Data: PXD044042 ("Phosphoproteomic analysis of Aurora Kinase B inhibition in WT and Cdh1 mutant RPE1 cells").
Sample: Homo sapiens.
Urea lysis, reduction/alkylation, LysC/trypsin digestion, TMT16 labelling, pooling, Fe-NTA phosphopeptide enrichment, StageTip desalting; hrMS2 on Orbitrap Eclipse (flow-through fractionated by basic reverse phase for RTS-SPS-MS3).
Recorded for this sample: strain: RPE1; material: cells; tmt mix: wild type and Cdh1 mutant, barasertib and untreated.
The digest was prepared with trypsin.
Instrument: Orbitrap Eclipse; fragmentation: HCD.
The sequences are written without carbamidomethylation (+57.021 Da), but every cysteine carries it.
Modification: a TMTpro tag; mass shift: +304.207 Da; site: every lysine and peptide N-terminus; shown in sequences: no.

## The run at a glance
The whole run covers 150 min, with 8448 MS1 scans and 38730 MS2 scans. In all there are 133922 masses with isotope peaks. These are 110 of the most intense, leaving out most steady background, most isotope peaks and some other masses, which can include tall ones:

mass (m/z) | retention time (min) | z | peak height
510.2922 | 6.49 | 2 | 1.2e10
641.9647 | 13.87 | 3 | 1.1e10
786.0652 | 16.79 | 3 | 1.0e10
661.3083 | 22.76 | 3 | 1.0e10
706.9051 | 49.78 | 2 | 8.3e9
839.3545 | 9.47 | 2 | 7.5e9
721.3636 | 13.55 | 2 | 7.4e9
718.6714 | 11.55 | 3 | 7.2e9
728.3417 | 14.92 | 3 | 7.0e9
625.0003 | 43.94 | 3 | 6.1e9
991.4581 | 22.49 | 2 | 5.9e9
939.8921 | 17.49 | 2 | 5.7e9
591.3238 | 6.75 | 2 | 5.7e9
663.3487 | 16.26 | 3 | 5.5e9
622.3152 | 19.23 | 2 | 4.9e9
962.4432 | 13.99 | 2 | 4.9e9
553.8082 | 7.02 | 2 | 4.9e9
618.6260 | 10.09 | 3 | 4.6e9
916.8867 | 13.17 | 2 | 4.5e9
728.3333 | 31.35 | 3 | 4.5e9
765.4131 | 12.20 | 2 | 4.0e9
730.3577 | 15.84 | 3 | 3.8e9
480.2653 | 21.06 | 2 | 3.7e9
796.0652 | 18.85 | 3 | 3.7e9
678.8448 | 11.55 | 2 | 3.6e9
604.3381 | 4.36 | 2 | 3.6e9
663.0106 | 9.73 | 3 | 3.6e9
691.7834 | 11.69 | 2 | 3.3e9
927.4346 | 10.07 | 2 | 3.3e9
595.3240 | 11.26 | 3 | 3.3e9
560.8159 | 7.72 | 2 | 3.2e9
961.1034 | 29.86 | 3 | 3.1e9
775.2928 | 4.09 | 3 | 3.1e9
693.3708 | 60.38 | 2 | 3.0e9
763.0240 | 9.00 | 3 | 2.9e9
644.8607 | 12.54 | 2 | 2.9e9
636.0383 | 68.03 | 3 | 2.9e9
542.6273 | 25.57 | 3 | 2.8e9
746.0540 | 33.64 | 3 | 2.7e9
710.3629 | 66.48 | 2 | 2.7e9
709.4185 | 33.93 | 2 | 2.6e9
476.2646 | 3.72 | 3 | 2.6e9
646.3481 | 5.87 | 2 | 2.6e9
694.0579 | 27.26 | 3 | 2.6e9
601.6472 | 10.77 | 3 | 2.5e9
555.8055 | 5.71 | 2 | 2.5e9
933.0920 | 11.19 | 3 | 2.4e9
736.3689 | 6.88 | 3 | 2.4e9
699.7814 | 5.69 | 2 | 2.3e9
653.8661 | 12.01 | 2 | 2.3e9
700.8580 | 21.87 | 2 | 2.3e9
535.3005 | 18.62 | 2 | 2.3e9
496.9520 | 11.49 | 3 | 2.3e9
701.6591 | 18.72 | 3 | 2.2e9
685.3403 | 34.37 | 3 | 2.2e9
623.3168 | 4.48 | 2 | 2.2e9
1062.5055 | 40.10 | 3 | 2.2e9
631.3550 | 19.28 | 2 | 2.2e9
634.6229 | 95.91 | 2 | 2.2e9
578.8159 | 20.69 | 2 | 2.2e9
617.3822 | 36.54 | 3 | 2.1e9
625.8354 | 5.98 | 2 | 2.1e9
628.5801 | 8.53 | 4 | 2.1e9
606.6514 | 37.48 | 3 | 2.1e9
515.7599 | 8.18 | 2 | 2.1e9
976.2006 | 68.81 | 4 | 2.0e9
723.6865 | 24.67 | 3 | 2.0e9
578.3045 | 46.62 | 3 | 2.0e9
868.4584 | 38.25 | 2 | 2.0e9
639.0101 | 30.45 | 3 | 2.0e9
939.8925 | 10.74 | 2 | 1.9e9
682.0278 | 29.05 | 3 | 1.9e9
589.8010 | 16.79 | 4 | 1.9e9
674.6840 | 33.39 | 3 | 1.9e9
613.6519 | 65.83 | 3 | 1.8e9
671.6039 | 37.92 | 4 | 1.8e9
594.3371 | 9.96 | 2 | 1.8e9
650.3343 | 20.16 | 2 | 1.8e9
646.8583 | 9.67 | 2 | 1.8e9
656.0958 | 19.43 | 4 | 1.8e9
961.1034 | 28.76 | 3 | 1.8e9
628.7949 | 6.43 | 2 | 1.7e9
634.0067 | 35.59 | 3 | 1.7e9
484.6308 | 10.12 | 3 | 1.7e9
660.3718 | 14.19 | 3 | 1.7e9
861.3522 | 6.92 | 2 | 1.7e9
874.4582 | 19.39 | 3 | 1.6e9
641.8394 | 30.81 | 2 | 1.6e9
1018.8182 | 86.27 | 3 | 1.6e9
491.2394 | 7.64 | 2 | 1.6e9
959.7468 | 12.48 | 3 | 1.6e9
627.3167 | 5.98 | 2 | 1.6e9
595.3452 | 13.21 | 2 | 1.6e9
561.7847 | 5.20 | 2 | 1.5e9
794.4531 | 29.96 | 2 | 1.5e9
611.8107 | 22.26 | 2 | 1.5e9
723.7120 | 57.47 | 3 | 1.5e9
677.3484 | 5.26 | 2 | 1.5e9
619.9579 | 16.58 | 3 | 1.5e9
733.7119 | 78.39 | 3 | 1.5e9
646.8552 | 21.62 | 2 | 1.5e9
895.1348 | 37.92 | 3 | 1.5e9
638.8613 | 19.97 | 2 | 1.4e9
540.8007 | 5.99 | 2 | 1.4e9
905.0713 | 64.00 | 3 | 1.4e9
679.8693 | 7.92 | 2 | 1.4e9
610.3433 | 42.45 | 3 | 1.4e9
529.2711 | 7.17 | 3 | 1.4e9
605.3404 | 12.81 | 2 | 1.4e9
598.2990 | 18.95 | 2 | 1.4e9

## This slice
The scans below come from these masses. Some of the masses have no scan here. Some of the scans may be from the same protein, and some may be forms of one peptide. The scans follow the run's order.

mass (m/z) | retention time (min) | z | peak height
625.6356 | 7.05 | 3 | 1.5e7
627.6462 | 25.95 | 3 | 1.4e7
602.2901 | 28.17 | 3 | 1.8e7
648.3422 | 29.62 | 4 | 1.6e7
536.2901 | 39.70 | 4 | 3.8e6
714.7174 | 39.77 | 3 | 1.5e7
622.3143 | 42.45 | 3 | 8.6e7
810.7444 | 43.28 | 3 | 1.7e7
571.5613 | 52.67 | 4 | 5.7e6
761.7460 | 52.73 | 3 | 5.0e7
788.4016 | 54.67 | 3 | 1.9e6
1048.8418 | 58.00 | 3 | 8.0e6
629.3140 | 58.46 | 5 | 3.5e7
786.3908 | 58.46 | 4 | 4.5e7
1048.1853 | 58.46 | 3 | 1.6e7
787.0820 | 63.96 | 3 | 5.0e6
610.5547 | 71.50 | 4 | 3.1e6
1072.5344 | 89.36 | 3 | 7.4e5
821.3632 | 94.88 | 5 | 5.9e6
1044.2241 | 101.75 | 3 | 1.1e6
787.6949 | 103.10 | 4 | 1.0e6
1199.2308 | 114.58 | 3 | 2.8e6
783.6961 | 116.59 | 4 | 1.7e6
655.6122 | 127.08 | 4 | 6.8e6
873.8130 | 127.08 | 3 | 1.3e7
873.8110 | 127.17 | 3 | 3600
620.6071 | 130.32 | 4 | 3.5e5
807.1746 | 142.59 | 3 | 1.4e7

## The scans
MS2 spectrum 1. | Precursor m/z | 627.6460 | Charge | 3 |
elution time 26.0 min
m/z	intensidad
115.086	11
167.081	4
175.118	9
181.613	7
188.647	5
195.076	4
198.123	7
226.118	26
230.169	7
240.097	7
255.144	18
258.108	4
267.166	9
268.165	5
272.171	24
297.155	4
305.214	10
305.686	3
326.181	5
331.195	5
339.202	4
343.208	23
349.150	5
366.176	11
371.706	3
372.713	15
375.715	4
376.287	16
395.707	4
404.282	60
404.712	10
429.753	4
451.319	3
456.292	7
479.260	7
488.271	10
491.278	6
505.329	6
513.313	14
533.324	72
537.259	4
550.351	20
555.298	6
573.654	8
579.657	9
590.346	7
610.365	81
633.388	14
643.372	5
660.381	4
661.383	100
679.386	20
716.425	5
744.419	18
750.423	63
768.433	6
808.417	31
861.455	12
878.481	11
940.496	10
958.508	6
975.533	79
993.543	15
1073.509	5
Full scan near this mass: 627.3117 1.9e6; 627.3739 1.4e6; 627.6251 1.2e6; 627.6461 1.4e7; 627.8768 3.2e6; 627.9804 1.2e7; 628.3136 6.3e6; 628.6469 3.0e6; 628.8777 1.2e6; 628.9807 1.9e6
Ions assigned: 175.12: y1, 198.12: internal-PQ-CO, 226.12: internal-PQ, 240.10: internal-EQ-H2O, 255.14: y2-NH3, 258.11: internal-EQ, 268.17: internal-PGL, 272.17: y2, 297.16: internal-PQA, 305.21: tag ion, 305.69: y6²⁺, 326.18: y3-NH3, 339.20: internal-PGLA, 343.21: y3, 375.72: y8-H3PO4²⁺, 376.29: a1, 404.28: b1, 456.29: y4, 488.27: y10-H3PO4²⁺, 505.33: a2, 513.31: y5, 533.32: b2, 537.26: y10²⁺, 610.37: y6, 633.39: a3, 643.37: b3-H2O, 661.38: b3, 679.39: y7-H3PO4, 744.42: b4-CH4SO, 750.42: y8-H3PO4, 808.42: b4, 878.48: y9-H3PO4, 975.53: y10-H3PO4, 1073.51: y10
Best match: VEQM[+15.9949]PQAS[+79.9663]PGLAPR, almost certain
Source protein: MICAL-like protein 1 (MICALL1, Q8N3F8)

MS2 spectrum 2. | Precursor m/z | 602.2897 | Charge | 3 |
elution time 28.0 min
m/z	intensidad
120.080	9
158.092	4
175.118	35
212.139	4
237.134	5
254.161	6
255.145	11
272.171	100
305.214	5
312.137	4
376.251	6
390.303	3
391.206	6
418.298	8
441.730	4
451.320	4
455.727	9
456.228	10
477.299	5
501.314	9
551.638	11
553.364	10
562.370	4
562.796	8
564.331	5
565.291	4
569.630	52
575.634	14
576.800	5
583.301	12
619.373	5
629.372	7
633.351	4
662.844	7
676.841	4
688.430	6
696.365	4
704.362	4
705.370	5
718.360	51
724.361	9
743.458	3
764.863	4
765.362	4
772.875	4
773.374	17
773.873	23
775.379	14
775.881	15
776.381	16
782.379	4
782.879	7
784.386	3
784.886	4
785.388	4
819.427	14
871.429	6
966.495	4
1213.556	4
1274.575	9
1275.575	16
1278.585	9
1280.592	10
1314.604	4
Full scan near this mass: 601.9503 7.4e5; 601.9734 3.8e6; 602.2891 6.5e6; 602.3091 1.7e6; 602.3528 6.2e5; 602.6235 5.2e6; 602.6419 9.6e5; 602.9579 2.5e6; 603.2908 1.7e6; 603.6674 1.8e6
Ions assigned: 120.08: immonium F, 158.09: y1-NH3, 175.12: y1, 254.16: y2-H2O, 255.15: y2-NH3, 272.17: y2, 305.21: tag ion, 376.25: b1, 477.30: b2, 562.80: b7²⁺, 564.33: b3, 569.63: precursor-H3PO4³⁺, 583.30: y5-H3PO4, 676.84: b9²⁺, 696.37: a4, 718.36: b10-H3PO4²⁺, 724.36: b4, 871.43: b5
Best match: ATSCFPRPMT[+79.9663]PR, almost certain
Source protein: Nuclear mitotic apparatus protein 1 (NUMA1, Q14980)

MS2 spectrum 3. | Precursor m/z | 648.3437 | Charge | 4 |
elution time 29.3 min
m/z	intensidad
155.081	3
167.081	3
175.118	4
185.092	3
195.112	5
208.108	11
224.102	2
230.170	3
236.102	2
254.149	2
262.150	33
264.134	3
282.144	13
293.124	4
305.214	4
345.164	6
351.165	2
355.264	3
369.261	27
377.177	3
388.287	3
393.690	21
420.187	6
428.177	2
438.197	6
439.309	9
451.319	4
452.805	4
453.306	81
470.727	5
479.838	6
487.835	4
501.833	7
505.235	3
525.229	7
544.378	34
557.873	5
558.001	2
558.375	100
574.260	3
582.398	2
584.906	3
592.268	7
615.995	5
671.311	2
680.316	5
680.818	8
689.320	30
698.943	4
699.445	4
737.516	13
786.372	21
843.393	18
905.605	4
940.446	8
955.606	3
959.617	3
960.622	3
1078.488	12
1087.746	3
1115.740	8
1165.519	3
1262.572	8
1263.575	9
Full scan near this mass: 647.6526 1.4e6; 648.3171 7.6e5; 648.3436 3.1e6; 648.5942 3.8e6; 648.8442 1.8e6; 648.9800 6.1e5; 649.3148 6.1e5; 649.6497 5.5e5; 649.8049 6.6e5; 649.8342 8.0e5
Ions assigned: 155.08: internal-PG, 167.08: internal-PS-H2O, 175.12: y1, 185.09: internal-PS, 195.11: internal-PP, 262.15: y2, 264.13: internal-PPS-H2O, 282.14: internal-PPS, 305.21: tag ion, 345.16: y6²⁺, 369.26: b1²⁺, 377.18: y3, 393.69: y7²⁺, 428.18: internal-PSQD, 453.31: b3²⁺, 470.73: y9²⁺, 501.83: b4²⁺, 505.24: y4, 525.23: internal-PPSQD, 558.38: b5²⁺, 574.26: y5-H2O, 592.27: y5, 671.31: y6-H2O, 689.32: y6, 698.94: b8²⁺, 699.45: b8²⁺ M+1, 737.52: b1, 786.37: y7, 843.39: y8, 905.61: b3, 940.45: y9, 1087.75: a5, 1115.74: b5
Best match: KPAPLPPSSS[+79.9663]PGPPSQDSR, more likely than not or KPAPLPPSS[+79.9663]SPGPPSQDSR, less likely
Positional isomers that this scan does not fully resolve.
Source protein: MICAL-like protein 1 (MICALL1, Q8N3F8)

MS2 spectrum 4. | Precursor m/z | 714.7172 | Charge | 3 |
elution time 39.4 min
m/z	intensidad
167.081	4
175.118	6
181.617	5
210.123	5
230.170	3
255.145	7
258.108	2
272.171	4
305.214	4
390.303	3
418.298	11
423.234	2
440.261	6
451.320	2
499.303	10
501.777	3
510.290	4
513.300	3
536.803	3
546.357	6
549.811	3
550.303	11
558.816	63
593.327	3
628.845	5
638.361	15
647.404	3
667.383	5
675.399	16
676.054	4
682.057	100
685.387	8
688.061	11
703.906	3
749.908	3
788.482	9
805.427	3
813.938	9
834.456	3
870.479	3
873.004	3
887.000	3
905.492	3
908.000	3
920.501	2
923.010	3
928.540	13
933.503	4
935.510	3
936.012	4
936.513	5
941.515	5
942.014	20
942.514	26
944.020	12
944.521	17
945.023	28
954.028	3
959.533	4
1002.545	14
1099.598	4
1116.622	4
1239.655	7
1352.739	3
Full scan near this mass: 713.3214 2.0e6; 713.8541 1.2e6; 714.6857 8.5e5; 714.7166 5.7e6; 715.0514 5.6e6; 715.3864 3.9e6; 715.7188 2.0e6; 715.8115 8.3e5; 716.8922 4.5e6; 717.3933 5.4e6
Ions assigned: 175.12: y1, 255.15: y2-NH3, 258.11: internal-QE, 272.17: y2, 305.21: tag ion, 390.30: a1, 418.30: b1, 423.23: y4-NH3, 440.26: y4, 501.78: y10-NH3²⁺, 510.29: y10²⁺, 546.36: b2, 549.81: y11-H2O²⁺, 550.30: y11-NH3²⁺, 558.82: y11²⁺, 593.33: y12-H3PO4²⁺, 628.85: y13-H3PO4²⁺, 638.36: y6, 647.40: a3, 675.40: b3, 682.06: precursor-H3PO4³⁺, 685.39: y14-H3PO4²⁺, 703.91: b11-H3PO4²⁺, 749.91: y15-H3PO4²⁺, 788.48: b4, 813.94: y16-H3PO4²⁺, 834.46: y8-NH3, 887.00: b15-H3PO4²⁺, 905.49: y9-NH3, 928.54: b6-H3PO4, 1002.55: y10-NH3, 1099.60: y11-NH3, 1116.62: y11
Best match: LQELAS[+79.9663]PPAGRPTPAPR, almost certain
Source protein: MICAL-like protein 1 (MICALL1, Q8N3F8)

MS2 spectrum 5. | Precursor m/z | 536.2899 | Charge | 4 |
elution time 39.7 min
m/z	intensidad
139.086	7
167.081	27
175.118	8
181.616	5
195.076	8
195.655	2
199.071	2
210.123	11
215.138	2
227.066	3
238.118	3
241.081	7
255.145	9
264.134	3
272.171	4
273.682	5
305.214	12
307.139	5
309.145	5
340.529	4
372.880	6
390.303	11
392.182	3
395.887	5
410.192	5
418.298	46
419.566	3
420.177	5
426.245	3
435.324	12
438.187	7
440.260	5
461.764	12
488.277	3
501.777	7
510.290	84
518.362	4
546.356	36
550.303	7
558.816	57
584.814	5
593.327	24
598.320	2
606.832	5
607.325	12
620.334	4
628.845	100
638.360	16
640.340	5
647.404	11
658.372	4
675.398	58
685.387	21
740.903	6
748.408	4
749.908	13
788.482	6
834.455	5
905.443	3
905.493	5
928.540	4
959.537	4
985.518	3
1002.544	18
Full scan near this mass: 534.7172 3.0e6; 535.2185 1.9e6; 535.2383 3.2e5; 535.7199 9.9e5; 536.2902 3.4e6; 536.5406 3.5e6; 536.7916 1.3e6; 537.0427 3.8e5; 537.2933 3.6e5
Same neutral mass as scan 4, in a different charge state and at about the same time. Shared peaks include scan 4's b3, b4, y1, y2, y4, y6, y10²⁺ and y11²⁺.
Ions assigned: 175.12: y1, 255.15: y2-NH3, 272.17: y2, 305.21: tag ion, 340.53: y10³⁺, 372.88: y11³⁺, 390.30: a1, 418.30: b1, 426.25: y8²⁺, 440.26: y4, 461.76: y9²⁺, 501.78: y10-NH3²⁺, 510.29: y10²⁺, 518.36: a2, 546.36: b2, 550.30: y11-NH3²⁺, 558.82: y11²⁺, 593.33: y12-H3PO4²⁺, 628.85: y13-H3PO4²⁺, 638.36: y6, 647.40: a3, 658.37: b3-NH3, 675.40: b3, 685.39: y14-H3PO4²⁺, 749.91: y15-H3PO4²⁺, 788.48: b4, 834.46: y8-NH3, 905.49: y9-NH3, 928.54: b6-H3PO4, 1002.54: y10-NH3
Best match: LQELAS[+79.9663]PPAGRPTPAPR, almost certain
Source protein: MICAL-like protein 1 (MICALL1, Q8N3F8)

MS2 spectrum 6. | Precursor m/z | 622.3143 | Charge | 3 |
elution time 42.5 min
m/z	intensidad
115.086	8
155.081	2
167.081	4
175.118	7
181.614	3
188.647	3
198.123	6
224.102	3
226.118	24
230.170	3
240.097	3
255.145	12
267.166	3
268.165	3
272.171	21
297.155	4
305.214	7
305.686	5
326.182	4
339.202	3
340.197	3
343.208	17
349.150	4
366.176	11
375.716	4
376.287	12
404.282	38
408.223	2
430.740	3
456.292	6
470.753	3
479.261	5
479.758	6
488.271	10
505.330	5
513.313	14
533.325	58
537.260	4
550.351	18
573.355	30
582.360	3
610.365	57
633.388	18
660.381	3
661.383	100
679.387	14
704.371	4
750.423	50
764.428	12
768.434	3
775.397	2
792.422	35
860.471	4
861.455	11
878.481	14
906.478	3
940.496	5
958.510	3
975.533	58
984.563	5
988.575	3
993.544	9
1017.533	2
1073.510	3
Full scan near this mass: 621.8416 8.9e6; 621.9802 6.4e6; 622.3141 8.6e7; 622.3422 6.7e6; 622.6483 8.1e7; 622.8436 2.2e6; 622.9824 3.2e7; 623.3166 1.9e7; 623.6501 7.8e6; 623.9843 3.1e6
Relative to scan 1, this peptide measures about 16.00 Da lighter. Shared peaks include that scan's y2, y3, y4, y5, y6, y6²⁺, y10 and y10²⁺. Moved by the same mass: that scan's b4 to 792.42.
Ions assigned: 155.08: internal-PG, 175.12: y1, 198.12: internal-PQ-CO, 226.12: internal-PQ, 255.15: y2-NH3, 268.17: internal-PGL, 272.17: y2, 297.16: internal-PQA, 305.21: tag ion, 305.69: y6²⁺, 326.18: y3-NH3, 339.20: internal-PGLA, 340.20: y7-H3PO4²⁺, 343.21: y3, 375.72: y8-H3PO4²⁺, 376.29: a1, 404.28: b1, 456.29: y4, 488.27: y10-H3PO4²⁺, 505.33: a2, 513.31: y5, 533.33: b2, 537.26: y10²⁺, 610.37: y6, 633.39: a3, 661.38: b3, 679.39: y7-H3PO4, 750.42: y8-H3PO4, 764.43: a4, 775.40: b4-NH3, 792.42: b4, 878.48: y9-H3PO4, 975.53: y10-H3PO4, 1017.53: b6, 1073.51: y10
Best match: VEQMPQAS[+79.9663]PGLAPR, almost certain
Source protein: MICAL-like protein 1 (MICALL1, Q8N3F8)

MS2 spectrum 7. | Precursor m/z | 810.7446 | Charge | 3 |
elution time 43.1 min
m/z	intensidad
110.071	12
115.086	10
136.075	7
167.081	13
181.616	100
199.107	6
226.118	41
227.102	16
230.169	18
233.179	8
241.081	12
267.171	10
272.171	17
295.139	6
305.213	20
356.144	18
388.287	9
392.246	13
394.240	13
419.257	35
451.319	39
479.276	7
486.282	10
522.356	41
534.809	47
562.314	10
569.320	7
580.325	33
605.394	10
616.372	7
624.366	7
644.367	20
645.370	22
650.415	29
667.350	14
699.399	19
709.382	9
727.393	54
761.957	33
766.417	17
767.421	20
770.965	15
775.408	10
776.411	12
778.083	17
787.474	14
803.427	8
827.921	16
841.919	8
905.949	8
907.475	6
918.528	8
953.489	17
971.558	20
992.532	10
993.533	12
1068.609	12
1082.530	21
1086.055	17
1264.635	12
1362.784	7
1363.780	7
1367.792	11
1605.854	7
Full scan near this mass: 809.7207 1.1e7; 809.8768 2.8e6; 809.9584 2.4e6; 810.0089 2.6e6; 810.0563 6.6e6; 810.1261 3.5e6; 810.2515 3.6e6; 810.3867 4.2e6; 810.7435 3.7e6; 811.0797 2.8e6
Ions assigned: 110.07: immonium H, 199.11: internal-PE-CO, 227.10: internal-PE, 305.21: tag ion, 356.14: internal-PEE, 392.25: b1, 394.24: y4²⁺, 451.32: y1, 479.28: b2, 486.28: y6²⁺, 522.36: y2, 534.81: y7²⁺, 562.31: b3-H2O, 569.32: y8-H3PO4²⁺, 580.33: b3, 650.42: y3, 699.40: a4, 709.38: b4-H2O, 727.39: b4, 778.08: precursor-H3PO4³⁺, 787.47: y4, 803.43: y12-H3PO4²⁺, 841.92: b13-H3PO4²⁺, 905.95: b14-H3PO4²⁺, 953.49: b6, 971.56: y6, 1068.61: y7, 1082.53: b7, 1264.64: b9-H3PO4, 1605.85: y12-H3PO4
Best match: SSTFPEELS[+79.9663]PPSHQAK, almost certain
Source protein: Nuclear mitotic apparatus protein 1 (NUMA1, Q14980)

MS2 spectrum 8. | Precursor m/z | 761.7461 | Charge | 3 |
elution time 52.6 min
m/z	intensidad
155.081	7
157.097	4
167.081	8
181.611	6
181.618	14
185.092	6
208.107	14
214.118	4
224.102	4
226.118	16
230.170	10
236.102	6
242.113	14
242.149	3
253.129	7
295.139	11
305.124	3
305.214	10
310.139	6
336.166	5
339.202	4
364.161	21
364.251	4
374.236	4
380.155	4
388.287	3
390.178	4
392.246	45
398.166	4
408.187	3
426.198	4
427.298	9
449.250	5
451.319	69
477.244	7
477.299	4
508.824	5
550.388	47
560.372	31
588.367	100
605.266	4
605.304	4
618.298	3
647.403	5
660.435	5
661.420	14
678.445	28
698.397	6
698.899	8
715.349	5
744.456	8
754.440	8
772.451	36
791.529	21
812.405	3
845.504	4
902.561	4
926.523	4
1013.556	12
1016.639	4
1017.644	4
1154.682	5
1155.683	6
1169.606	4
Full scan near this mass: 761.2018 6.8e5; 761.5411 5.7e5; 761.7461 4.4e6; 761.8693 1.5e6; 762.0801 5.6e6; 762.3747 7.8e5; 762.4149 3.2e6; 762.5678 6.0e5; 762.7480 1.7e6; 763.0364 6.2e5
Ions assigned: 155.08: internal-PG, 157.10: internal-PS-CO, 167.08: internal-PS-H2O, 185.09: internal-PS, 224.10: internal-SPG-H2O, 226.12: internal-PQ, 242.11: internal-SPG, 242.15: internal-QL, 305.21: tag ion, 339.20: internal-PQL, 364.25: a1, 392.25: b1, 426.20: internal-PSPGS, 451.32: y1, 508.82: y6²⁺, 550.39: y2, 560.37: a3, 588.37: b3, 660.44: y3-H2O, 661.42: y3-NH3, 678.45: y3, 744.46: a5, 754.44: b5-H2O, 772.45: b5, 791.53: y4, 902.56: y5-NH3, 926.52: b7, 1013.56: b8, 1016.64: y6, 1017.64: y6 M+1, 1169.61: b10-H3PO4
Best match: SPVPSPGSSS[+79.9663]PQLQVK, more likely than not or SPVPSPGSS[+79.9663]SPQLQVK, less likely
Positional isomers that this scan does not fully resolve.
Source protein: MICAL-like protein 1 (MICALL1, Q8N3F8)

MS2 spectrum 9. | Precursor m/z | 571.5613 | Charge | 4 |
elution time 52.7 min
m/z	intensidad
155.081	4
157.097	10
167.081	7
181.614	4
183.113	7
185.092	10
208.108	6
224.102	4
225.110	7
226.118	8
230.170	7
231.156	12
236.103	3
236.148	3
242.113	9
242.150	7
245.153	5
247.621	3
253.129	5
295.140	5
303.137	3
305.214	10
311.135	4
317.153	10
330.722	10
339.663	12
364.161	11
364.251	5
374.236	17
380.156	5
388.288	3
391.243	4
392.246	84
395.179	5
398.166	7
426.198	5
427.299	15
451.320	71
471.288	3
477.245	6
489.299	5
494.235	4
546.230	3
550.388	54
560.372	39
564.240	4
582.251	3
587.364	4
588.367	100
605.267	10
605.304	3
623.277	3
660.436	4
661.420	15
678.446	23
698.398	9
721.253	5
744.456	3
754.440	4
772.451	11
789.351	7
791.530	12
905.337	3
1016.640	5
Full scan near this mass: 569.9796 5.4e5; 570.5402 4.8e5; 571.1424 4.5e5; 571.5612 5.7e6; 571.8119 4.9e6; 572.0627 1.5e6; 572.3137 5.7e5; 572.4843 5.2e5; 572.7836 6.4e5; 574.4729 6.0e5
Ions assigned: 155.08: internal-PG, 157.10: internal-PS-CO, 167.08: internal-PS-H2O, 185.09: internal-PS, 224.10: internal-SPG-H2O, 226.12: internal-PQ, 242.11: internal-SPG, 242.15: internal-QL, 305.21: tag ion, 364.25: a1, 392.25: b1, 426.20: internal-PSPGS, 451.32: y1, 471.29: b2-H2O, 489.30: b2, 550.39: y2, 560.37: a3, 588.37: b3, 660.44: y3-H2O, 661.42: y3-NH3, 678.45: y3, 744.46: a5, 754.44: b5-H2O, 772.45: b5, 791.53: y4, 1016.64: y6
Best match: SPVPSPGSSS[+79.9663]PQLQVK, about even or SPVPSPGS[+79.9663]SSPQLQVK, less likely or SPVPSPGSS[+79.9663]SPQLQVK, less likely or SPVPS[+79.9663]PGSSSPQLQVK, less likely
Positional isomers that this scan does not fully resolve.
Source protein: MICAL-like protein 1 (MICALL1, Q8N3F8)

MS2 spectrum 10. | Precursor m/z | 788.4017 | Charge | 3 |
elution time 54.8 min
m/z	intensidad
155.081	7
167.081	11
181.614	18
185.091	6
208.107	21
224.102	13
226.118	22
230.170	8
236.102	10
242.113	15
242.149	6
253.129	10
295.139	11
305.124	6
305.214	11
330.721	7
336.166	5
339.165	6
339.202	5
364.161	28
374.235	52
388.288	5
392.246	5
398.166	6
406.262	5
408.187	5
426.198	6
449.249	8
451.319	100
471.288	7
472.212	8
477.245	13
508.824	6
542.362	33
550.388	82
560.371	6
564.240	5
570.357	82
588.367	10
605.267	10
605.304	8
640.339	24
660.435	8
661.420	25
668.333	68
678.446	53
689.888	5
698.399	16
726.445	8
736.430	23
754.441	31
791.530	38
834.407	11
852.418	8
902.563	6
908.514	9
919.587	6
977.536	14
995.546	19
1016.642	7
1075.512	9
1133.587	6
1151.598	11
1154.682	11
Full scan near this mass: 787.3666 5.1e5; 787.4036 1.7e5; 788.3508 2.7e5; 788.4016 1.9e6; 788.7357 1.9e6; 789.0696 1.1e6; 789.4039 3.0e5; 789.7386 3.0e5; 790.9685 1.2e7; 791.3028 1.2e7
Ions assigned: 155.08: internal-PG, 167.08: internal-PS-H2O, 185.09: internal-PS, 224.10: internal-SPG-H2O, 226.12: internal-PQ, 242.11: internal-SPG, 242.15: internal-QL, 305.21: tag ion, 339.17: internal-PSPG, 339.20: internal-PQL, 426.20: internal-PSPGS, 451.32: y1, 471.29: b2-H3PO4, 472.21: b1, 508.82: y6²⁺, 550.39: y2, 570.36: b3-H3PO4, 640.34: a3, 660.44: y3-H2O, 661.42: y3-NH3, 668.33: b3, 678.45: y3, 754.44: b5-H3PO4, 791.53: y4, 834.41: b5-H2O, 852.42: b5, 902.56: y5-NH3, 908.51: b7-H3PO4, 919.59: y5, 995.55: b8-H3PO4, 1016.64: y6, 1075.51: b8-H2O
Best match: S[+79.9663]PVPSPGSSS[+79.9663]PQLQVK, more likely than not or S[+79.9663]PVPSPGSS[+79.9663]SPQLQVK, less likely
Positional isomers that this scan does not fully resolve.
Source protein: MICAL-like protein 1 (MICALL1, Q8N3F8)

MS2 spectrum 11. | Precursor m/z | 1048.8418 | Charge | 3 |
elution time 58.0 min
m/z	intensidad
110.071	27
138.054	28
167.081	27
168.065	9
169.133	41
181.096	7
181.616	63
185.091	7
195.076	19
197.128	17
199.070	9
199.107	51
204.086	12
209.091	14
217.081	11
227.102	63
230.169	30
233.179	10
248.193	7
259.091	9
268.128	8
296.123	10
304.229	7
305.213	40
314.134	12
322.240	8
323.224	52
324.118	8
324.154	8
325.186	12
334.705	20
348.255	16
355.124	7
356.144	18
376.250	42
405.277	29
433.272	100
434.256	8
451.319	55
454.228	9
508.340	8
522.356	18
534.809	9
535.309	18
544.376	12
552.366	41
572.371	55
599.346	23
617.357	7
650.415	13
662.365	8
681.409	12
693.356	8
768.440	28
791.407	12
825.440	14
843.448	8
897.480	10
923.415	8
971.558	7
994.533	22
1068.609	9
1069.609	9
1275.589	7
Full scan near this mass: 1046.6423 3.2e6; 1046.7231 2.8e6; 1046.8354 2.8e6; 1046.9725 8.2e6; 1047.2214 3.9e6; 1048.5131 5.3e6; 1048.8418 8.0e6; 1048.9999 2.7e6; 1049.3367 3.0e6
Ions assigned: 110.07: immonium H, 305.21: tag ion, 348.26: a1, 356.14: internal-PEE, 376.25: b1, 451.32: y1, 522.36: y2, 534.81: y7²⁺, 535.31: y7²⁺ M+1, 544.38: a3, 572.37: b3, 650.42: y3, 971.56: y6, 1068.61: y7, 1069.61: y7 M+1
Best match: APVPS[+79.9663]TCSSTFPEELSPPSHQAK with an M+2 precursor, about even or APVPST[+79.9663]CSSTFPEELSPPSHQAK with an M+2 precursor, less likely or APVPSTCSSTFPEELS[+79.9663]PPSHQAK with an M+2 precursor, less likely
Positional isomers that this scan does not fully resolve.
Source protein: Nuclear mitotic apparatus protein 1 (NUMA1, Q14980), if the peptide is right

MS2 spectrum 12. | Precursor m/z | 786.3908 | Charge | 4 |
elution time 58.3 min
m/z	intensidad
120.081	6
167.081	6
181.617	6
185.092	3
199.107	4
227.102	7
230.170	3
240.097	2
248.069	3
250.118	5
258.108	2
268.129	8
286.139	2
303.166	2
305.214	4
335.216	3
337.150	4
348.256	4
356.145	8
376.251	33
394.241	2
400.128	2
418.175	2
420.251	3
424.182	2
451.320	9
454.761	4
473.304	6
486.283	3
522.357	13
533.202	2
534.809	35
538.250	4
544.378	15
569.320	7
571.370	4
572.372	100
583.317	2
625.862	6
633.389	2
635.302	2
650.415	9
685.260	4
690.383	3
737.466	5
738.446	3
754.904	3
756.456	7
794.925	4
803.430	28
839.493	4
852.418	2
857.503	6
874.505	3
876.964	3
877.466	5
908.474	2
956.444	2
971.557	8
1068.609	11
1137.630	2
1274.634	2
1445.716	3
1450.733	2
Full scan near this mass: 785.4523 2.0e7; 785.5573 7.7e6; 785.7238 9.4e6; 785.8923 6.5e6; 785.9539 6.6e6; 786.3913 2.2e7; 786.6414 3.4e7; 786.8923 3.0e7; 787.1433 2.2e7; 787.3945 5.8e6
Relative to scan 7, the neutral mass is about 712.32 Da heavier. The peaks in common include that scan's y1, y2, y3, y4²⁺, y6, y6²⁺, y7 and y7²⁺.
Ions assigned: 120.08: immonium F, 167.08: internal-PS-H2O, 185.09: internal-PS, 199.11: internal-PE-CO, 227.10: internal-PE, 248.07: internal-CS, 268.13: internal-PST-H2O, 286.14: internal-PST, 305.21: tag ion, 348.26: a1, 356.15: internal-PEE, 376.25: b1, 394.24: y4²⁺, 451.32: y1, 473.30: b2, 486.28: y6²⁺, 522.36: y2, 533.20: internal-PSTCS, 534.81: y7²⁺, 544.38: a3, 569.32: y8-H3PO4²⁺, 572.37: b3, 625.86: y9-H3PO4²⁺, 633.39: y3-NH3, 650.42: y3, 690.38: y10-H3PO4²⁺, 738.45: b5-H2O, 754.90: y11-H3PO4²⁺, 756.46: b5, 803.43: y12-H3PO4²⁺, 839.49: b6-H2O, 852.42: y12²⁺, 857.50: b6, 874.51: y5, 876.96: y13-H3PO4²⁺, 877.47: y13-H3PO4²⁺ M+1, 971.56: y6, 1068.61: y7, 1137.63: y8-H3PO4, 1274.63: b10-H2O
Best match: APVPSTCSSTFPEELS[+79.9663]PPSHQAK, almost certain
Source protein: Nuclear mitotic apparatus protein 1 (NUMA1, Q14980)

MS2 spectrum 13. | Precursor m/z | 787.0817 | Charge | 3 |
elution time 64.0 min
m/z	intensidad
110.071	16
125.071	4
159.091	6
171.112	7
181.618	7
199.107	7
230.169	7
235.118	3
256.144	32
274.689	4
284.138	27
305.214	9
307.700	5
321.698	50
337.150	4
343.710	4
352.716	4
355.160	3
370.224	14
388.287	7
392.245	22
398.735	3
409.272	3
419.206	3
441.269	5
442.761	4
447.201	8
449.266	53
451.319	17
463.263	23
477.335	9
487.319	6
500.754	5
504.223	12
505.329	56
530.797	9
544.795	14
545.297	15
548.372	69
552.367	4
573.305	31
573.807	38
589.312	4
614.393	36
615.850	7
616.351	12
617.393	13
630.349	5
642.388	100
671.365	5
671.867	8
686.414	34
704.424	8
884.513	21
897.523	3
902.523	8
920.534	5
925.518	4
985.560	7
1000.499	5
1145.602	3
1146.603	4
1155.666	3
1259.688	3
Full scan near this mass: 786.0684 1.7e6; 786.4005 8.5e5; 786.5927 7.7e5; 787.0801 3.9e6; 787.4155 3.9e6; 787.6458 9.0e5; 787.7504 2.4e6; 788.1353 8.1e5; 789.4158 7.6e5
Ions assigned: 110.07: immonium H, 159.09: immonium W, 171.11: internal-GI, 199.11: internal-TP, 235.12: internal-HP, 256.14: internal-PW-CO, 274.69: y2²⁺, 284.14: internal-PW, 305.21: tag ion, 321.70: b3²⁺, 352.72: y4-H3PO4²⁺, 370.22: b4²⁺, 392.25: b1, 447.20: internal-PWY, 451.32: y1, 463.26: b5²⁺, 477.34: a2, 487.32: b2-H2O, 500.75: y6²⁺, 504.22: internal-PWYG, 505.33: b2, 544.80: b6²⁺, 545.30: b6²⁺ M+1, 548.37: y2, 573.31: b7²⁺, 573.81: b7²⁺ M+1, 614.39: a3, 617.39: y3-H3PO4, 642.39: b3, 671.37: b9-H2O²⁺, 671.87: b9-H2O²⁺ M+1, 704.42: y4-H3PO4, 897.52: a5, 902.52: y6-H3PO4, 925.52: b5, 1000.50: y6, 1145.60: b7, 1146.60: b7 M+1
Best match: SLHPWYGITPTSS[+79.9663]PK, highly likely
Source protein: MICAL-like protein 1 (MICALL1, Q8N3F8)

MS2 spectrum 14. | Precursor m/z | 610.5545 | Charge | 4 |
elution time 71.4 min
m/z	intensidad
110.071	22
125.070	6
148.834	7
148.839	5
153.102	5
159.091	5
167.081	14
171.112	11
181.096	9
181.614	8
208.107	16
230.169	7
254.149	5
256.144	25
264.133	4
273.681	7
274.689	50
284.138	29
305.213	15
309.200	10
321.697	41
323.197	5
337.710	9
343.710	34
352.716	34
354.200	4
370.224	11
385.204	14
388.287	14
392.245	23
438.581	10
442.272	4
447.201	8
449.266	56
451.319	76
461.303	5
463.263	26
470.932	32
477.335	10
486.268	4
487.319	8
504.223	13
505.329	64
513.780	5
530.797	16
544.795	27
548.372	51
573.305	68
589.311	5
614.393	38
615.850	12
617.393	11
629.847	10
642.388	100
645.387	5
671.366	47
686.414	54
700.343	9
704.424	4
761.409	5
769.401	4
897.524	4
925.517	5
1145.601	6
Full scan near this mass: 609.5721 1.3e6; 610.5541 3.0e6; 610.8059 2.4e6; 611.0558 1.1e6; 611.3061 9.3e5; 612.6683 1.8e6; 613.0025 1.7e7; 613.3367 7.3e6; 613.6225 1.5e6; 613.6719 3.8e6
Relative to scan 13, this peptide measures about 79.97 Da heavier. The peaks in common include that scan's b5, b5²⁺, b6²⁺, b7, b7²⁺, y1, y2 and y2²⁺.
Ions assigned: 110.07: immonium H, 159.09: immonium W, 171.11: internal-GI, 256.14: internal-PW-CO, 274.69: y2²⁺, 284.14: internal-PW, 305.21: tag ion, 309.20: y3-H3PO4²⁺, 321.70: b3²⁺, 352.72: y4-H3PO4²⁺, 370.22: b4²⁺, 392.25: b1, 447.20: internal-PWY, 451.32: y1, 463.26: b5²⁺, 477.34: a2, 487.32: b2-H2O, 504.22: internal-PWYG, 505.33: b2, 544.80: b6²⁺, 548.37: y2, 573.31: b7²⁺, 614.39: a3, 617.39: y3-H3PO4, 629.85: b8²⁺, 642.39: b3, 671.37: b9-H3PO4²⁺, 704.42: y4-H3PO4, 897.52: a5, 925.52: b5, 1145.60: b7
Best match: SLHPWYGIT[+79.9663]PTSS[+79.9663]PK, highly likely
Source protein: MICAL-like protein 1 (MICALL1, Q8N3F8)

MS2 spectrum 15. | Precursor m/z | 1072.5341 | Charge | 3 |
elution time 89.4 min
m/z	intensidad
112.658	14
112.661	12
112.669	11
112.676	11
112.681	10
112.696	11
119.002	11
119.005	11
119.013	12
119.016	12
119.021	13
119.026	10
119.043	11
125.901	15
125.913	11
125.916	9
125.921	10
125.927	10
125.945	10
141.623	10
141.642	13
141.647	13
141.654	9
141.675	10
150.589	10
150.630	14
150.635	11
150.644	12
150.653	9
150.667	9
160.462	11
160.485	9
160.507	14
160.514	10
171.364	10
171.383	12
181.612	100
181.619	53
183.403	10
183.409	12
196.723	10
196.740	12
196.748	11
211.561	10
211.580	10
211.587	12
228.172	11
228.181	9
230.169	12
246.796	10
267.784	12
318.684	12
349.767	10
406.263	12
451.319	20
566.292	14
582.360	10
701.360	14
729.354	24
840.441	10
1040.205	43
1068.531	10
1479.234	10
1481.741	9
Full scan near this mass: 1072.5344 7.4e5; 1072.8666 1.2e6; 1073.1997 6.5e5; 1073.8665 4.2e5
Ions assigned: 406.26: b1, 451.32: y1, 566.29: b2, 582.36: y2, 701.36: a3, 729.35: b3, 840.44: y4, 1068.53: b6
Best match: TCYPLES[+79.9663]RPSLSLGTITDEEMK, less likely or TCYPLESRPSLSLGTIT[+79.9663]DEEMK, less likely or TCYPLESRPSLS[+79.9663]LGTITDEEMK, less likely or TCYPLESRPSLSLGT[+79.9663]ITDEEMK, less likely
Positional isomers that this scan does not fully resolve.
Source protein: Nuclear mitotic apparatus protein 1 (NUMA1, Q14980), if the peptide is right

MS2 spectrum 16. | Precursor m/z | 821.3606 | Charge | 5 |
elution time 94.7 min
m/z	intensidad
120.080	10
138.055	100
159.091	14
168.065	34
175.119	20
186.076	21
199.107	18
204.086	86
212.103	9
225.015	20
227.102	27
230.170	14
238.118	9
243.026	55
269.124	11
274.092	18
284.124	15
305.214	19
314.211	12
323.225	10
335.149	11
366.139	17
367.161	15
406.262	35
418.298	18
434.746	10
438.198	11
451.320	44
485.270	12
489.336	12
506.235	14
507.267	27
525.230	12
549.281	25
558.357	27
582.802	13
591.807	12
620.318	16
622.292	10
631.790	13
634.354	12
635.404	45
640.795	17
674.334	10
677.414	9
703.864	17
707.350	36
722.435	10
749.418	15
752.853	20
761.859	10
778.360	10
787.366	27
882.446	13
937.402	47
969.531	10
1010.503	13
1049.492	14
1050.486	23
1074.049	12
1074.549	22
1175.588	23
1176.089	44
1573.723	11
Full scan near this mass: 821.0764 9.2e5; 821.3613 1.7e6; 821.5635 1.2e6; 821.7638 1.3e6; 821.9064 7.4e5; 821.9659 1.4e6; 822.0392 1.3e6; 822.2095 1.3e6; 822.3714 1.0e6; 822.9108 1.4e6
Ions assigned: -
Best match: none found

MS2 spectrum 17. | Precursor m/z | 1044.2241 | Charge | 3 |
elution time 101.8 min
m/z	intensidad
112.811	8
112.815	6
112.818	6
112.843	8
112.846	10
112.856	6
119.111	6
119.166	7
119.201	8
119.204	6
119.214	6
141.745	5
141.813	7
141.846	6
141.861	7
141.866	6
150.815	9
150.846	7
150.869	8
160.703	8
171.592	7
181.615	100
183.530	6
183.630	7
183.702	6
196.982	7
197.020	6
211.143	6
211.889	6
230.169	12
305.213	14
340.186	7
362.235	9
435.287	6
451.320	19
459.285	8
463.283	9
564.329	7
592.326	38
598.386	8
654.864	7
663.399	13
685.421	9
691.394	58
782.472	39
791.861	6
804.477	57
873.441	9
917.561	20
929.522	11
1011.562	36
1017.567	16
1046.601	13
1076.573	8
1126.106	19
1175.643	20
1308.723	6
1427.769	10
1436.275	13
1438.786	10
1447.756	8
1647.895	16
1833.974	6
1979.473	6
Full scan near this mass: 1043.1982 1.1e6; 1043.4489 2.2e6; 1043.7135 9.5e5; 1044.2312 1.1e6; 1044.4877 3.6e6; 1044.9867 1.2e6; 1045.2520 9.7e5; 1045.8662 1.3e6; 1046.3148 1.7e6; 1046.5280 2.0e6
Ions assigned: 211.14: internal-PL, 305.21: tag ion, 340.19: internal-EPL, 362.24: b1, 435.29: a2, 451.32: y1, 463.28: b2, 564.33: a3, 592.33: b3, 598.39: y2, 654.86: y9-H3PO4²⁺, 663.40: a4, 685.42: y3, 691.39: b4, 782.47: y4, 804.48: b5, 873.44: y12²⁺, 917.56: b6, 929.52: y14-H3PO4²⁺, 1011.56: precursor-H3PO4³⁺, 1046.60: b7, 1126.11: b18-H3PO4²⁺, 1175.64: b8, 1308.72: y9-H3PO4, 1647.90: y12-H3PO4
Best match: GTEVLLEEPLPLETARES[+79.9663]PSFK, highly likely
Source protein: Zinc finger protein 263 (ZNF263, O14978)

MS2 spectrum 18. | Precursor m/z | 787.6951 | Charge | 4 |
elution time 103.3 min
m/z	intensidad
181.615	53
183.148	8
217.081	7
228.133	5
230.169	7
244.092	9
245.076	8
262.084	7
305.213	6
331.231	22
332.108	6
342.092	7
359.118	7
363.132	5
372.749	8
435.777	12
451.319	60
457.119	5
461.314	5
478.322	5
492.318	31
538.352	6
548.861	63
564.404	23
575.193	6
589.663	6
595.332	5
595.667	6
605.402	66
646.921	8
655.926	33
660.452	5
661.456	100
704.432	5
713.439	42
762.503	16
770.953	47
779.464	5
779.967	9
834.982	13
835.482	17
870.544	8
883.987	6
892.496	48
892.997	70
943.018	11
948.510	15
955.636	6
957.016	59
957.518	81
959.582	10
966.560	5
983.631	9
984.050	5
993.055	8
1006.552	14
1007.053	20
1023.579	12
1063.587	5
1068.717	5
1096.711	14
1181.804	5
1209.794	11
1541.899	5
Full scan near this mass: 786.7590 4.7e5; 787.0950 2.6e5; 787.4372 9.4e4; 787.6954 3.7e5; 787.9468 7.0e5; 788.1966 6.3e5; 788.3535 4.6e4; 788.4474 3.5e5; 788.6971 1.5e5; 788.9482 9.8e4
Ions assigned: 217.08: internal-TD, 228.13: internal-LGG, 244.09: internal-DQ, 245.08: internal-DE, 262.08: internal-GGM[+15.9949], 305.21: tag ion, 331.23: y3²⁺, 332.11: internal-TDD, 359.12: internal-DDQ, 363.13: internal-GGM[+15.9949]T, 372.75: y4-H2O²⁺, 435.78: b5²⁺, 451.32: y1, 461.31: b1, 492.32: b6²⁺, 548.86: b7²⁺, 564.40: y2, 605.40: b8²⁺, 646.92: b9-H2O²⁺, 655.93: b9²⁺, 661.46: y3, 704.43: b10-H2O²⁺, 713.44: b10²⁺, 762.50: y4, 770.95: b11²⁺, 834.98: b12²⁺, 835.48: b12²⁺ M+1, 870.54: b5, 883.99: b13-NH3²⁺, 892.50: b13²⁺, 893.00: b13²⁺ M+1, 948.51: b14-NH3²⁺, 955.64: a6, 957.02: b14²⁺, 957.52: b14²⁺ M+1, 959.58: y7-CH4SO, 966.56: y6, 983.63: b6, 1006.55: b15²⁺, 1007.05: b15²⁺ M+1, 1023.58: y7, 1068.72: a7, 1096.71: b7, 1181.80: a8, 1209.79: b8
Best match: RPNVVLLLTDDQDEVLGGM[+15.9949]TPLK, almost certain
Source protein: N-acetylglucosamine-6-sulfatase (GNS, P15586)

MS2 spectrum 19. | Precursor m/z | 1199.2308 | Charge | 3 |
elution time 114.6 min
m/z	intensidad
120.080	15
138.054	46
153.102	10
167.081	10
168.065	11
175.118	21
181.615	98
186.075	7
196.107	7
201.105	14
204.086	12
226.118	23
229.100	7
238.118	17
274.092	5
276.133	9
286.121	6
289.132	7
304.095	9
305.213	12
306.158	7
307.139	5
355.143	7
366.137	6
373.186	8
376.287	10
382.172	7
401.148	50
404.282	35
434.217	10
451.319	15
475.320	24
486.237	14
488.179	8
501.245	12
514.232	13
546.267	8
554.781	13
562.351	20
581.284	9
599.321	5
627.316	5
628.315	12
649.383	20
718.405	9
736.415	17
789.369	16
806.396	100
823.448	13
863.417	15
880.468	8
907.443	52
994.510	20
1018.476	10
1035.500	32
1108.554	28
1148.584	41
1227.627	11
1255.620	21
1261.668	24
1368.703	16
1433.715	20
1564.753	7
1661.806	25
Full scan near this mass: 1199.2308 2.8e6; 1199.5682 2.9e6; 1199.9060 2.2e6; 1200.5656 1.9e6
Ions assigned: 120.08: immonium F, 175.12: y1, 201.11: internal-PM-CO, 226.12: internal-PQ, 229.10: internal-PM, 276.13: internal-QF, 286.12: internal-PMG, 289.13: y2-NH3, 304.10: internal-MGD, 305.21: tag ion, 306.16: y2, 373.19: internal-PQF, 376.29: a1, 401.15: internal-PMGD, 404.28: b1, 434.22: y3, 475.32: b2, 501.25: internal-PQFQ, 514.23: internal-PMGDI, 562.35: b3, 581.28: y4, 627.32: internal-PMGDIL, 649.38: b4, 718.41: b5-H2O, 736.42: b5, 789.37: y6-NH3, 806.40: y6, 823.45: b6, 880.47: b7, 907.44: y7, 994.51: b8, 1018.48: y8-NH3, 1035.50: y8, 1108.55: b9, 1148.58: y9, 1227.63: a10, 1255.62: b10, 1261.67: y10, 1368.70: b11, 1433.72: y12, 1564.75: y13, 1661.81: y14
Best match: VASSSSGNNFLSGSPAS[+79.9663]PMGDILQTPQFQMR, about even or VASSSSGNNFLSGS[+79.9663]PASPMGDILQTPQFQMR, about even or VASSSSGNNFLS[+79.9663]GSPASPMGDILQTPQFQMR, less likely
Positional isomers that this scan does not fully resolve.
Source protein: Nuclear mitotic apparatus protein 1 (NUMA1, Q14980)

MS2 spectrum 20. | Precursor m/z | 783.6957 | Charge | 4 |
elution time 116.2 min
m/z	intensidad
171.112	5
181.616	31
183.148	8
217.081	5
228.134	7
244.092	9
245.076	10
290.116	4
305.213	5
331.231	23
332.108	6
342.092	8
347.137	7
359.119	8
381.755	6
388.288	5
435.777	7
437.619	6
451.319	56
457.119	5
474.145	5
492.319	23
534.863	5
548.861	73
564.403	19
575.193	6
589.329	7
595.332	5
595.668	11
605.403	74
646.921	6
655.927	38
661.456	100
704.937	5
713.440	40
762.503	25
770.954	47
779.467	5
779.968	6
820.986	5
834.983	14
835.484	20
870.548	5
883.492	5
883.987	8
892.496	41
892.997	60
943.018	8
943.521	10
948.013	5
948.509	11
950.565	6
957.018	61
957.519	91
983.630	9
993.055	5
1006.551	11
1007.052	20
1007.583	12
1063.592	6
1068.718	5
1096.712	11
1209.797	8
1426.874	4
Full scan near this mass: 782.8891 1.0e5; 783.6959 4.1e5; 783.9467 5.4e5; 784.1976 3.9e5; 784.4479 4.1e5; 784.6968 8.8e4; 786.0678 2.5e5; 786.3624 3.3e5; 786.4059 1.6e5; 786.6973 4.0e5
Compared with scan 18, the neutral mass is about 16.00 Da lighter. The peaks in common include that scan's b13²⁺, b14²⁺, b15²⁺, y1, y2, y3, y3²⁺ and y4. Moved by the same mass: scan 18's y6 to 950.57, y7 to 1007.58.
Ions assigned: 171.11: internal-LG, 217.08: internal-TD, 228.13: internal-LGG, 244.09: internal-DQ, 245.08: internal-DE, 290.12: internal-GMT, 305.21: tag ion, 331.23: y3²⁺, 332.11: internal-TDD, 347.14: internal-GGMT, 359.12: internal-DDQ, 381.76: y4²⁺, 435.78: b5²⁺, 451.32: y1, 474.15: internal-DDQD, 492.32: b6²⁺, 548.86: b7²⁺, 564.40: y2, 605.40: b8²⁺, 646.92: b9-H2O²⁺, 655.93: b9²⁺, 661.46: y3, 713.44: b10²⁺, 762.50: y4, 770.95: b11²⁺, 834.98: b12²⁺, 835.48: b12²⁺ M+1, 870.55: b5, 883.49: b13-H2O²⁺, 883.99: b13-NH3²⁺, 892.50: b13²⁺, 893.00: b13²⁺ M+1, 948.01: b14-H2O²⁺, 948.51: b14-NH3²⁺, 950.57: y6, 957.02: b14²⁺, 957.52: b14²⁺ M+1, 983.63: b6, 1006.55: b15²⁺, 1007.05: b15²⁺ M+1, 1007.58: y7, 1068.72: a7, 1096.71: b7, 1209.80: b8
Best match: RPNVVLLLTDDQDEVLGGMTPLK, almost certain
Source protein: N-acetylglucosamine-6-sulfatase (GNS, P15586)

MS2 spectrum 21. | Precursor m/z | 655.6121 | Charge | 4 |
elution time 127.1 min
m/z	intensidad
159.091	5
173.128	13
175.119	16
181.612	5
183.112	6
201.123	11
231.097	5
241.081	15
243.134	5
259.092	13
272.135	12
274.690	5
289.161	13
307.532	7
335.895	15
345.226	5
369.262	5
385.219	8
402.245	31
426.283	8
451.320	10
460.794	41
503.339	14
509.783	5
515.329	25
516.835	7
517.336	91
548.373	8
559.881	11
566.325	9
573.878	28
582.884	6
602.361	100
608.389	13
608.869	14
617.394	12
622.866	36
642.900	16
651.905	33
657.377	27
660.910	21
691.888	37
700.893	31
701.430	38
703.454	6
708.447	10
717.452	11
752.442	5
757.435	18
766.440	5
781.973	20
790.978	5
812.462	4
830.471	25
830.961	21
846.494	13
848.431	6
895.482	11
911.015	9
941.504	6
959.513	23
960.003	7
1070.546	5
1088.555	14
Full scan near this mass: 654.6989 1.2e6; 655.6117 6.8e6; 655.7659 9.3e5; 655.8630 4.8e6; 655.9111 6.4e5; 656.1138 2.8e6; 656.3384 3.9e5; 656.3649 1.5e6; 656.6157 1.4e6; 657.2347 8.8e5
Ions assigned: 173.13: internal-IS-CO, 175.12: y1, 183.11: internal-IS-H2O, 201.12: internal-IS, 231.10: internal-EE-CO, 241.08: internal-EE-H2O, 243.13: internal-LE, 259.09: internal-EE, 272.14: y2-NH3, 289.16: y2, 369.26: b1²⁺, 385.22: y3-NH3, 402.25: y3, 426.28: b2²⁺, 460.79: b3-H3PO4²⁺, 509.78: b3²⁺, 515.33: y4, 517.34: b4-H3PO4²⁺, 566.33: b4²⁺, 573.88: b5-H3PO4²⁺, 602.36: y5, 617.39: b6-H3PO4²⁺, 622.87: b5²⁺, 657.38: b6-H2O²⁺, 660.91: b7-H3PO4²⁺, 700.89: b7-H2O²⁺, 701.43: y6, 717.45: b8-H3PO4²⁺, 757.44: b8-H2O²⁺, 766.44: b8²⁺, 781.97: b9-H3PO4²⁺, 812.46: y7-H2O, 830.47: y7, 830.96: b9²⁺, 846.49: b10-H3PO4²⁺, 895.48: b10²⁺, 911.02: b11-H3PO4²⁺, 941.50: y8-H2O, 959.51: y8, 960.00: b11²⁺, 1070.55: y9-H2O, 1088.56: y9
Best match: KNS[+79.9663]LISSLEEEVSILNR, almost certain
Source protein: Nuclear mitotic apparatus protein 1 (NUMA1, Q14980)

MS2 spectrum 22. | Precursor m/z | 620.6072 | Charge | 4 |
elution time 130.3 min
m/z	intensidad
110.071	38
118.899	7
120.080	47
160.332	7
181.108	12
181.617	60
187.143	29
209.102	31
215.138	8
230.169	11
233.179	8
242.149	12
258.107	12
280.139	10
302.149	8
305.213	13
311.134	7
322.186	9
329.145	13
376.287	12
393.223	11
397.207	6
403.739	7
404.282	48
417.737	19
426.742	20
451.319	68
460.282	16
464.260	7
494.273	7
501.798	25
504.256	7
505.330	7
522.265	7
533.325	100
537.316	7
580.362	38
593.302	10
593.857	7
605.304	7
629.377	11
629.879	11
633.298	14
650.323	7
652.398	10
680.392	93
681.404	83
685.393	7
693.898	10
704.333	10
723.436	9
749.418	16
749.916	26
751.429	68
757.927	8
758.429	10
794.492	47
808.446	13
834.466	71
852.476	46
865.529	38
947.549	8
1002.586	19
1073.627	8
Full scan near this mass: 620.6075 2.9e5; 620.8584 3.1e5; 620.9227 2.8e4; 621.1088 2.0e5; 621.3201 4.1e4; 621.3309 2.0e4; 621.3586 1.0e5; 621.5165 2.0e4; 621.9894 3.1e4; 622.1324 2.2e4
Ions assigned: 110.07: immonium H, 120.08: immonium F, 181.11: internal-AH-CO, 187.14: internal-TL-CO, 209.10: internal-AH, 215.14: internal-TL, 242.15: internal-LQ, 258.11: internal-QE, 280.14: internal-AHA, 305.21: tag ion, 311.13: internal-QEA-H2O, 322.19: internal-LAH, 329.15: internal-QEA, 376.29: a1, 393.22: internal-ALAH, 404.28: b1, 451.32: y1, 501.80: y6²⁺, 505.33: a2, 533.33: b2, 537.32: y7²⁺, 580.36: y2, 593.86: y8²⁺, 629.38: y9²⁺, 629.88: y9²⁺ M+1, 652.40: a3, 680.39: b3, 681.40: y3, 693.90: y10²⁺, 723.44: a4, 749.42: y11-NH3²⁺, 749.92: y11-NH3²⁺ M+1, 751.43: b4, 757.93: y11²⁺, 758.43: y11²⁺ M+1, 794.49: y4, 834.47: b5-H2O, 852.48: b5, 865.53: y5, 947.55: b6-H2O, 1002.59: y6, 1073.63: y7
Best match: VEFATLQEALAHALTEK, almost certain
Source protein: Nuclear mitotic apparatus protein 1 (NUMA1, Q14980)

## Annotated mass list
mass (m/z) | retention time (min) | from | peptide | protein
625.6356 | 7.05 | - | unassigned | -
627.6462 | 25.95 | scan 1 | VEQM[+15.9949]PQAS[+79.9663]PGLAPR | MICALL1
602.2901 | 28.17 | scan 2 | ATSCFPRPMT[+79.9663]PR | NUMA1
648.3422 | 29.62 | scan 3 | KPAPLPPSSS[+79.9663]PGPPSQDSR (site uncertain) | MICALL1
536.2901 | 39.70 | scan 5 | LQELAS[+79.9663]PPAGRPTPAPR | MICALL1
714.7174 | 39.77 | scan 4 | LQELAS[+79.9663]PPAGRPTPAPR | MICALL1
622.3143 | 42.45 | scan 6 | VEQMPQAS[+79.9663]PGLAPR | MICALL1
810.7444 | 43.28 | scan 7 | SSTFPEELS[+79.9663]PPSHQAK | NUMA1
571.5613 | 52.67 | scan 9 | SPVPSPGSSS[+79.9663]PQLQVK (site uncertain) | MICALL1
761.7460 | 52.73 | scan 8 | SPVPSPGSSS[+79.9663]PQLQVK (site uncertain) | MICALL1
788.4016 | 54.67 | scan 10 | S[+79.9663]PVPSPGSSS[+79.9663]PQLQVK (site uncertain) | MICALL1
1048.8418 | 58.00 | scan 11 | APVPS[+79.9663]TCSSTFPEELSPPSHQAK with an M+2 precursor (only a guess) | NUMA1, if the peptide is right
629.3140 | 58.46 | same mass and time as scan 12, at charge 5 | APVPSTCSSTFPEELS[+79.9663]PPSHQAK | NUMA1
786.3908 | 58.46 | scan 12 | APVPSTCSSTFPEELS[+79.9663]PPSHQAK | NUMA1
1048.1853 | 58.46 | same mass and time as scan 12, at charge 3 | APVPSTCSSTFPEELS[+79.9663]PPSHQAK | NUMA1
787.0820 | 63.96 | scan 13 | SLHPWYGITPTSS[+79.9663]PK | MICALL1
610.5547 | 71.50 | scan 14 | SLHPWYGIT[+79.9663]PTSS[+79.9663]PK | MICALL1
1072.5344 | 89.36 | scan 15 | TCYPLES[+79.9663]RPSLSLGTITDEEMK (only a guess) | NUMA1, if the peptide is right
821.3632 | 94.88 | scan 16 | unassigned | -
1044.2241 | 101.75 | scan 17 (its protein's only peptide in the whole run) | GTEVLLEEPLPLETARES[+79.9663]PSFK | ZNF263 (rests on one peptide)
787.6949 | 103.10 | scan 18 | RPNVVLLLTDDQDEVLGGM[+15.9949]TPLK | GNS
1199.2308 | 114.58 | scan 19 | VASSSSGNNFLSGSPAS[+79.9663]PMGDILQTPQFQMR (site uncertain) | NUMA1
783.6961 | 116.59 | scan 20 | RPNVVLLLTDDQDEVLGGMTPLK | GNS
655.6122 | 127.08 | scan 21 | KNS[+79.9663]LISSLEEEVSILNR | NUMA1
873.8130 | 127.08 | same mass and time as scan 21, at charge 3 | KNS[+79.9663]LISSLEEEVSILNR | NUMA1
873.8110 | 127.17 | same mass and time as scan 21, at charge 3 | KNS[+79.9663]LISSLEEEVSILNR | NUMA1
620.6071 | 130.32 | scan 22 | VEFATLQEALAHALTEK | NUMA1
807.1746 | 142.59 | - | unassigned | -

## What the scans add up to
- Scans 1, 3, 4, 5, 6, 8, 9, 10, 13 and 14: 5 peptides of MICAL-like protein 1 (MICALL1, Q8N3F8). These scans cover residues 290-306, 382-400, 459-473, 571-584 and 612-627 of its 863 residues.
- Scans 2, 7, 12, 19, 21 and 22: 6 peptides of Nuclear mitotic apparatus protein 1 (NUMA1, Q14980). These scans cover residues 154-176, 187-217, 1043-1059, 1223-1239 and 2006-2017 of its 2115 residues. Scans 11 and 15 may belong here too.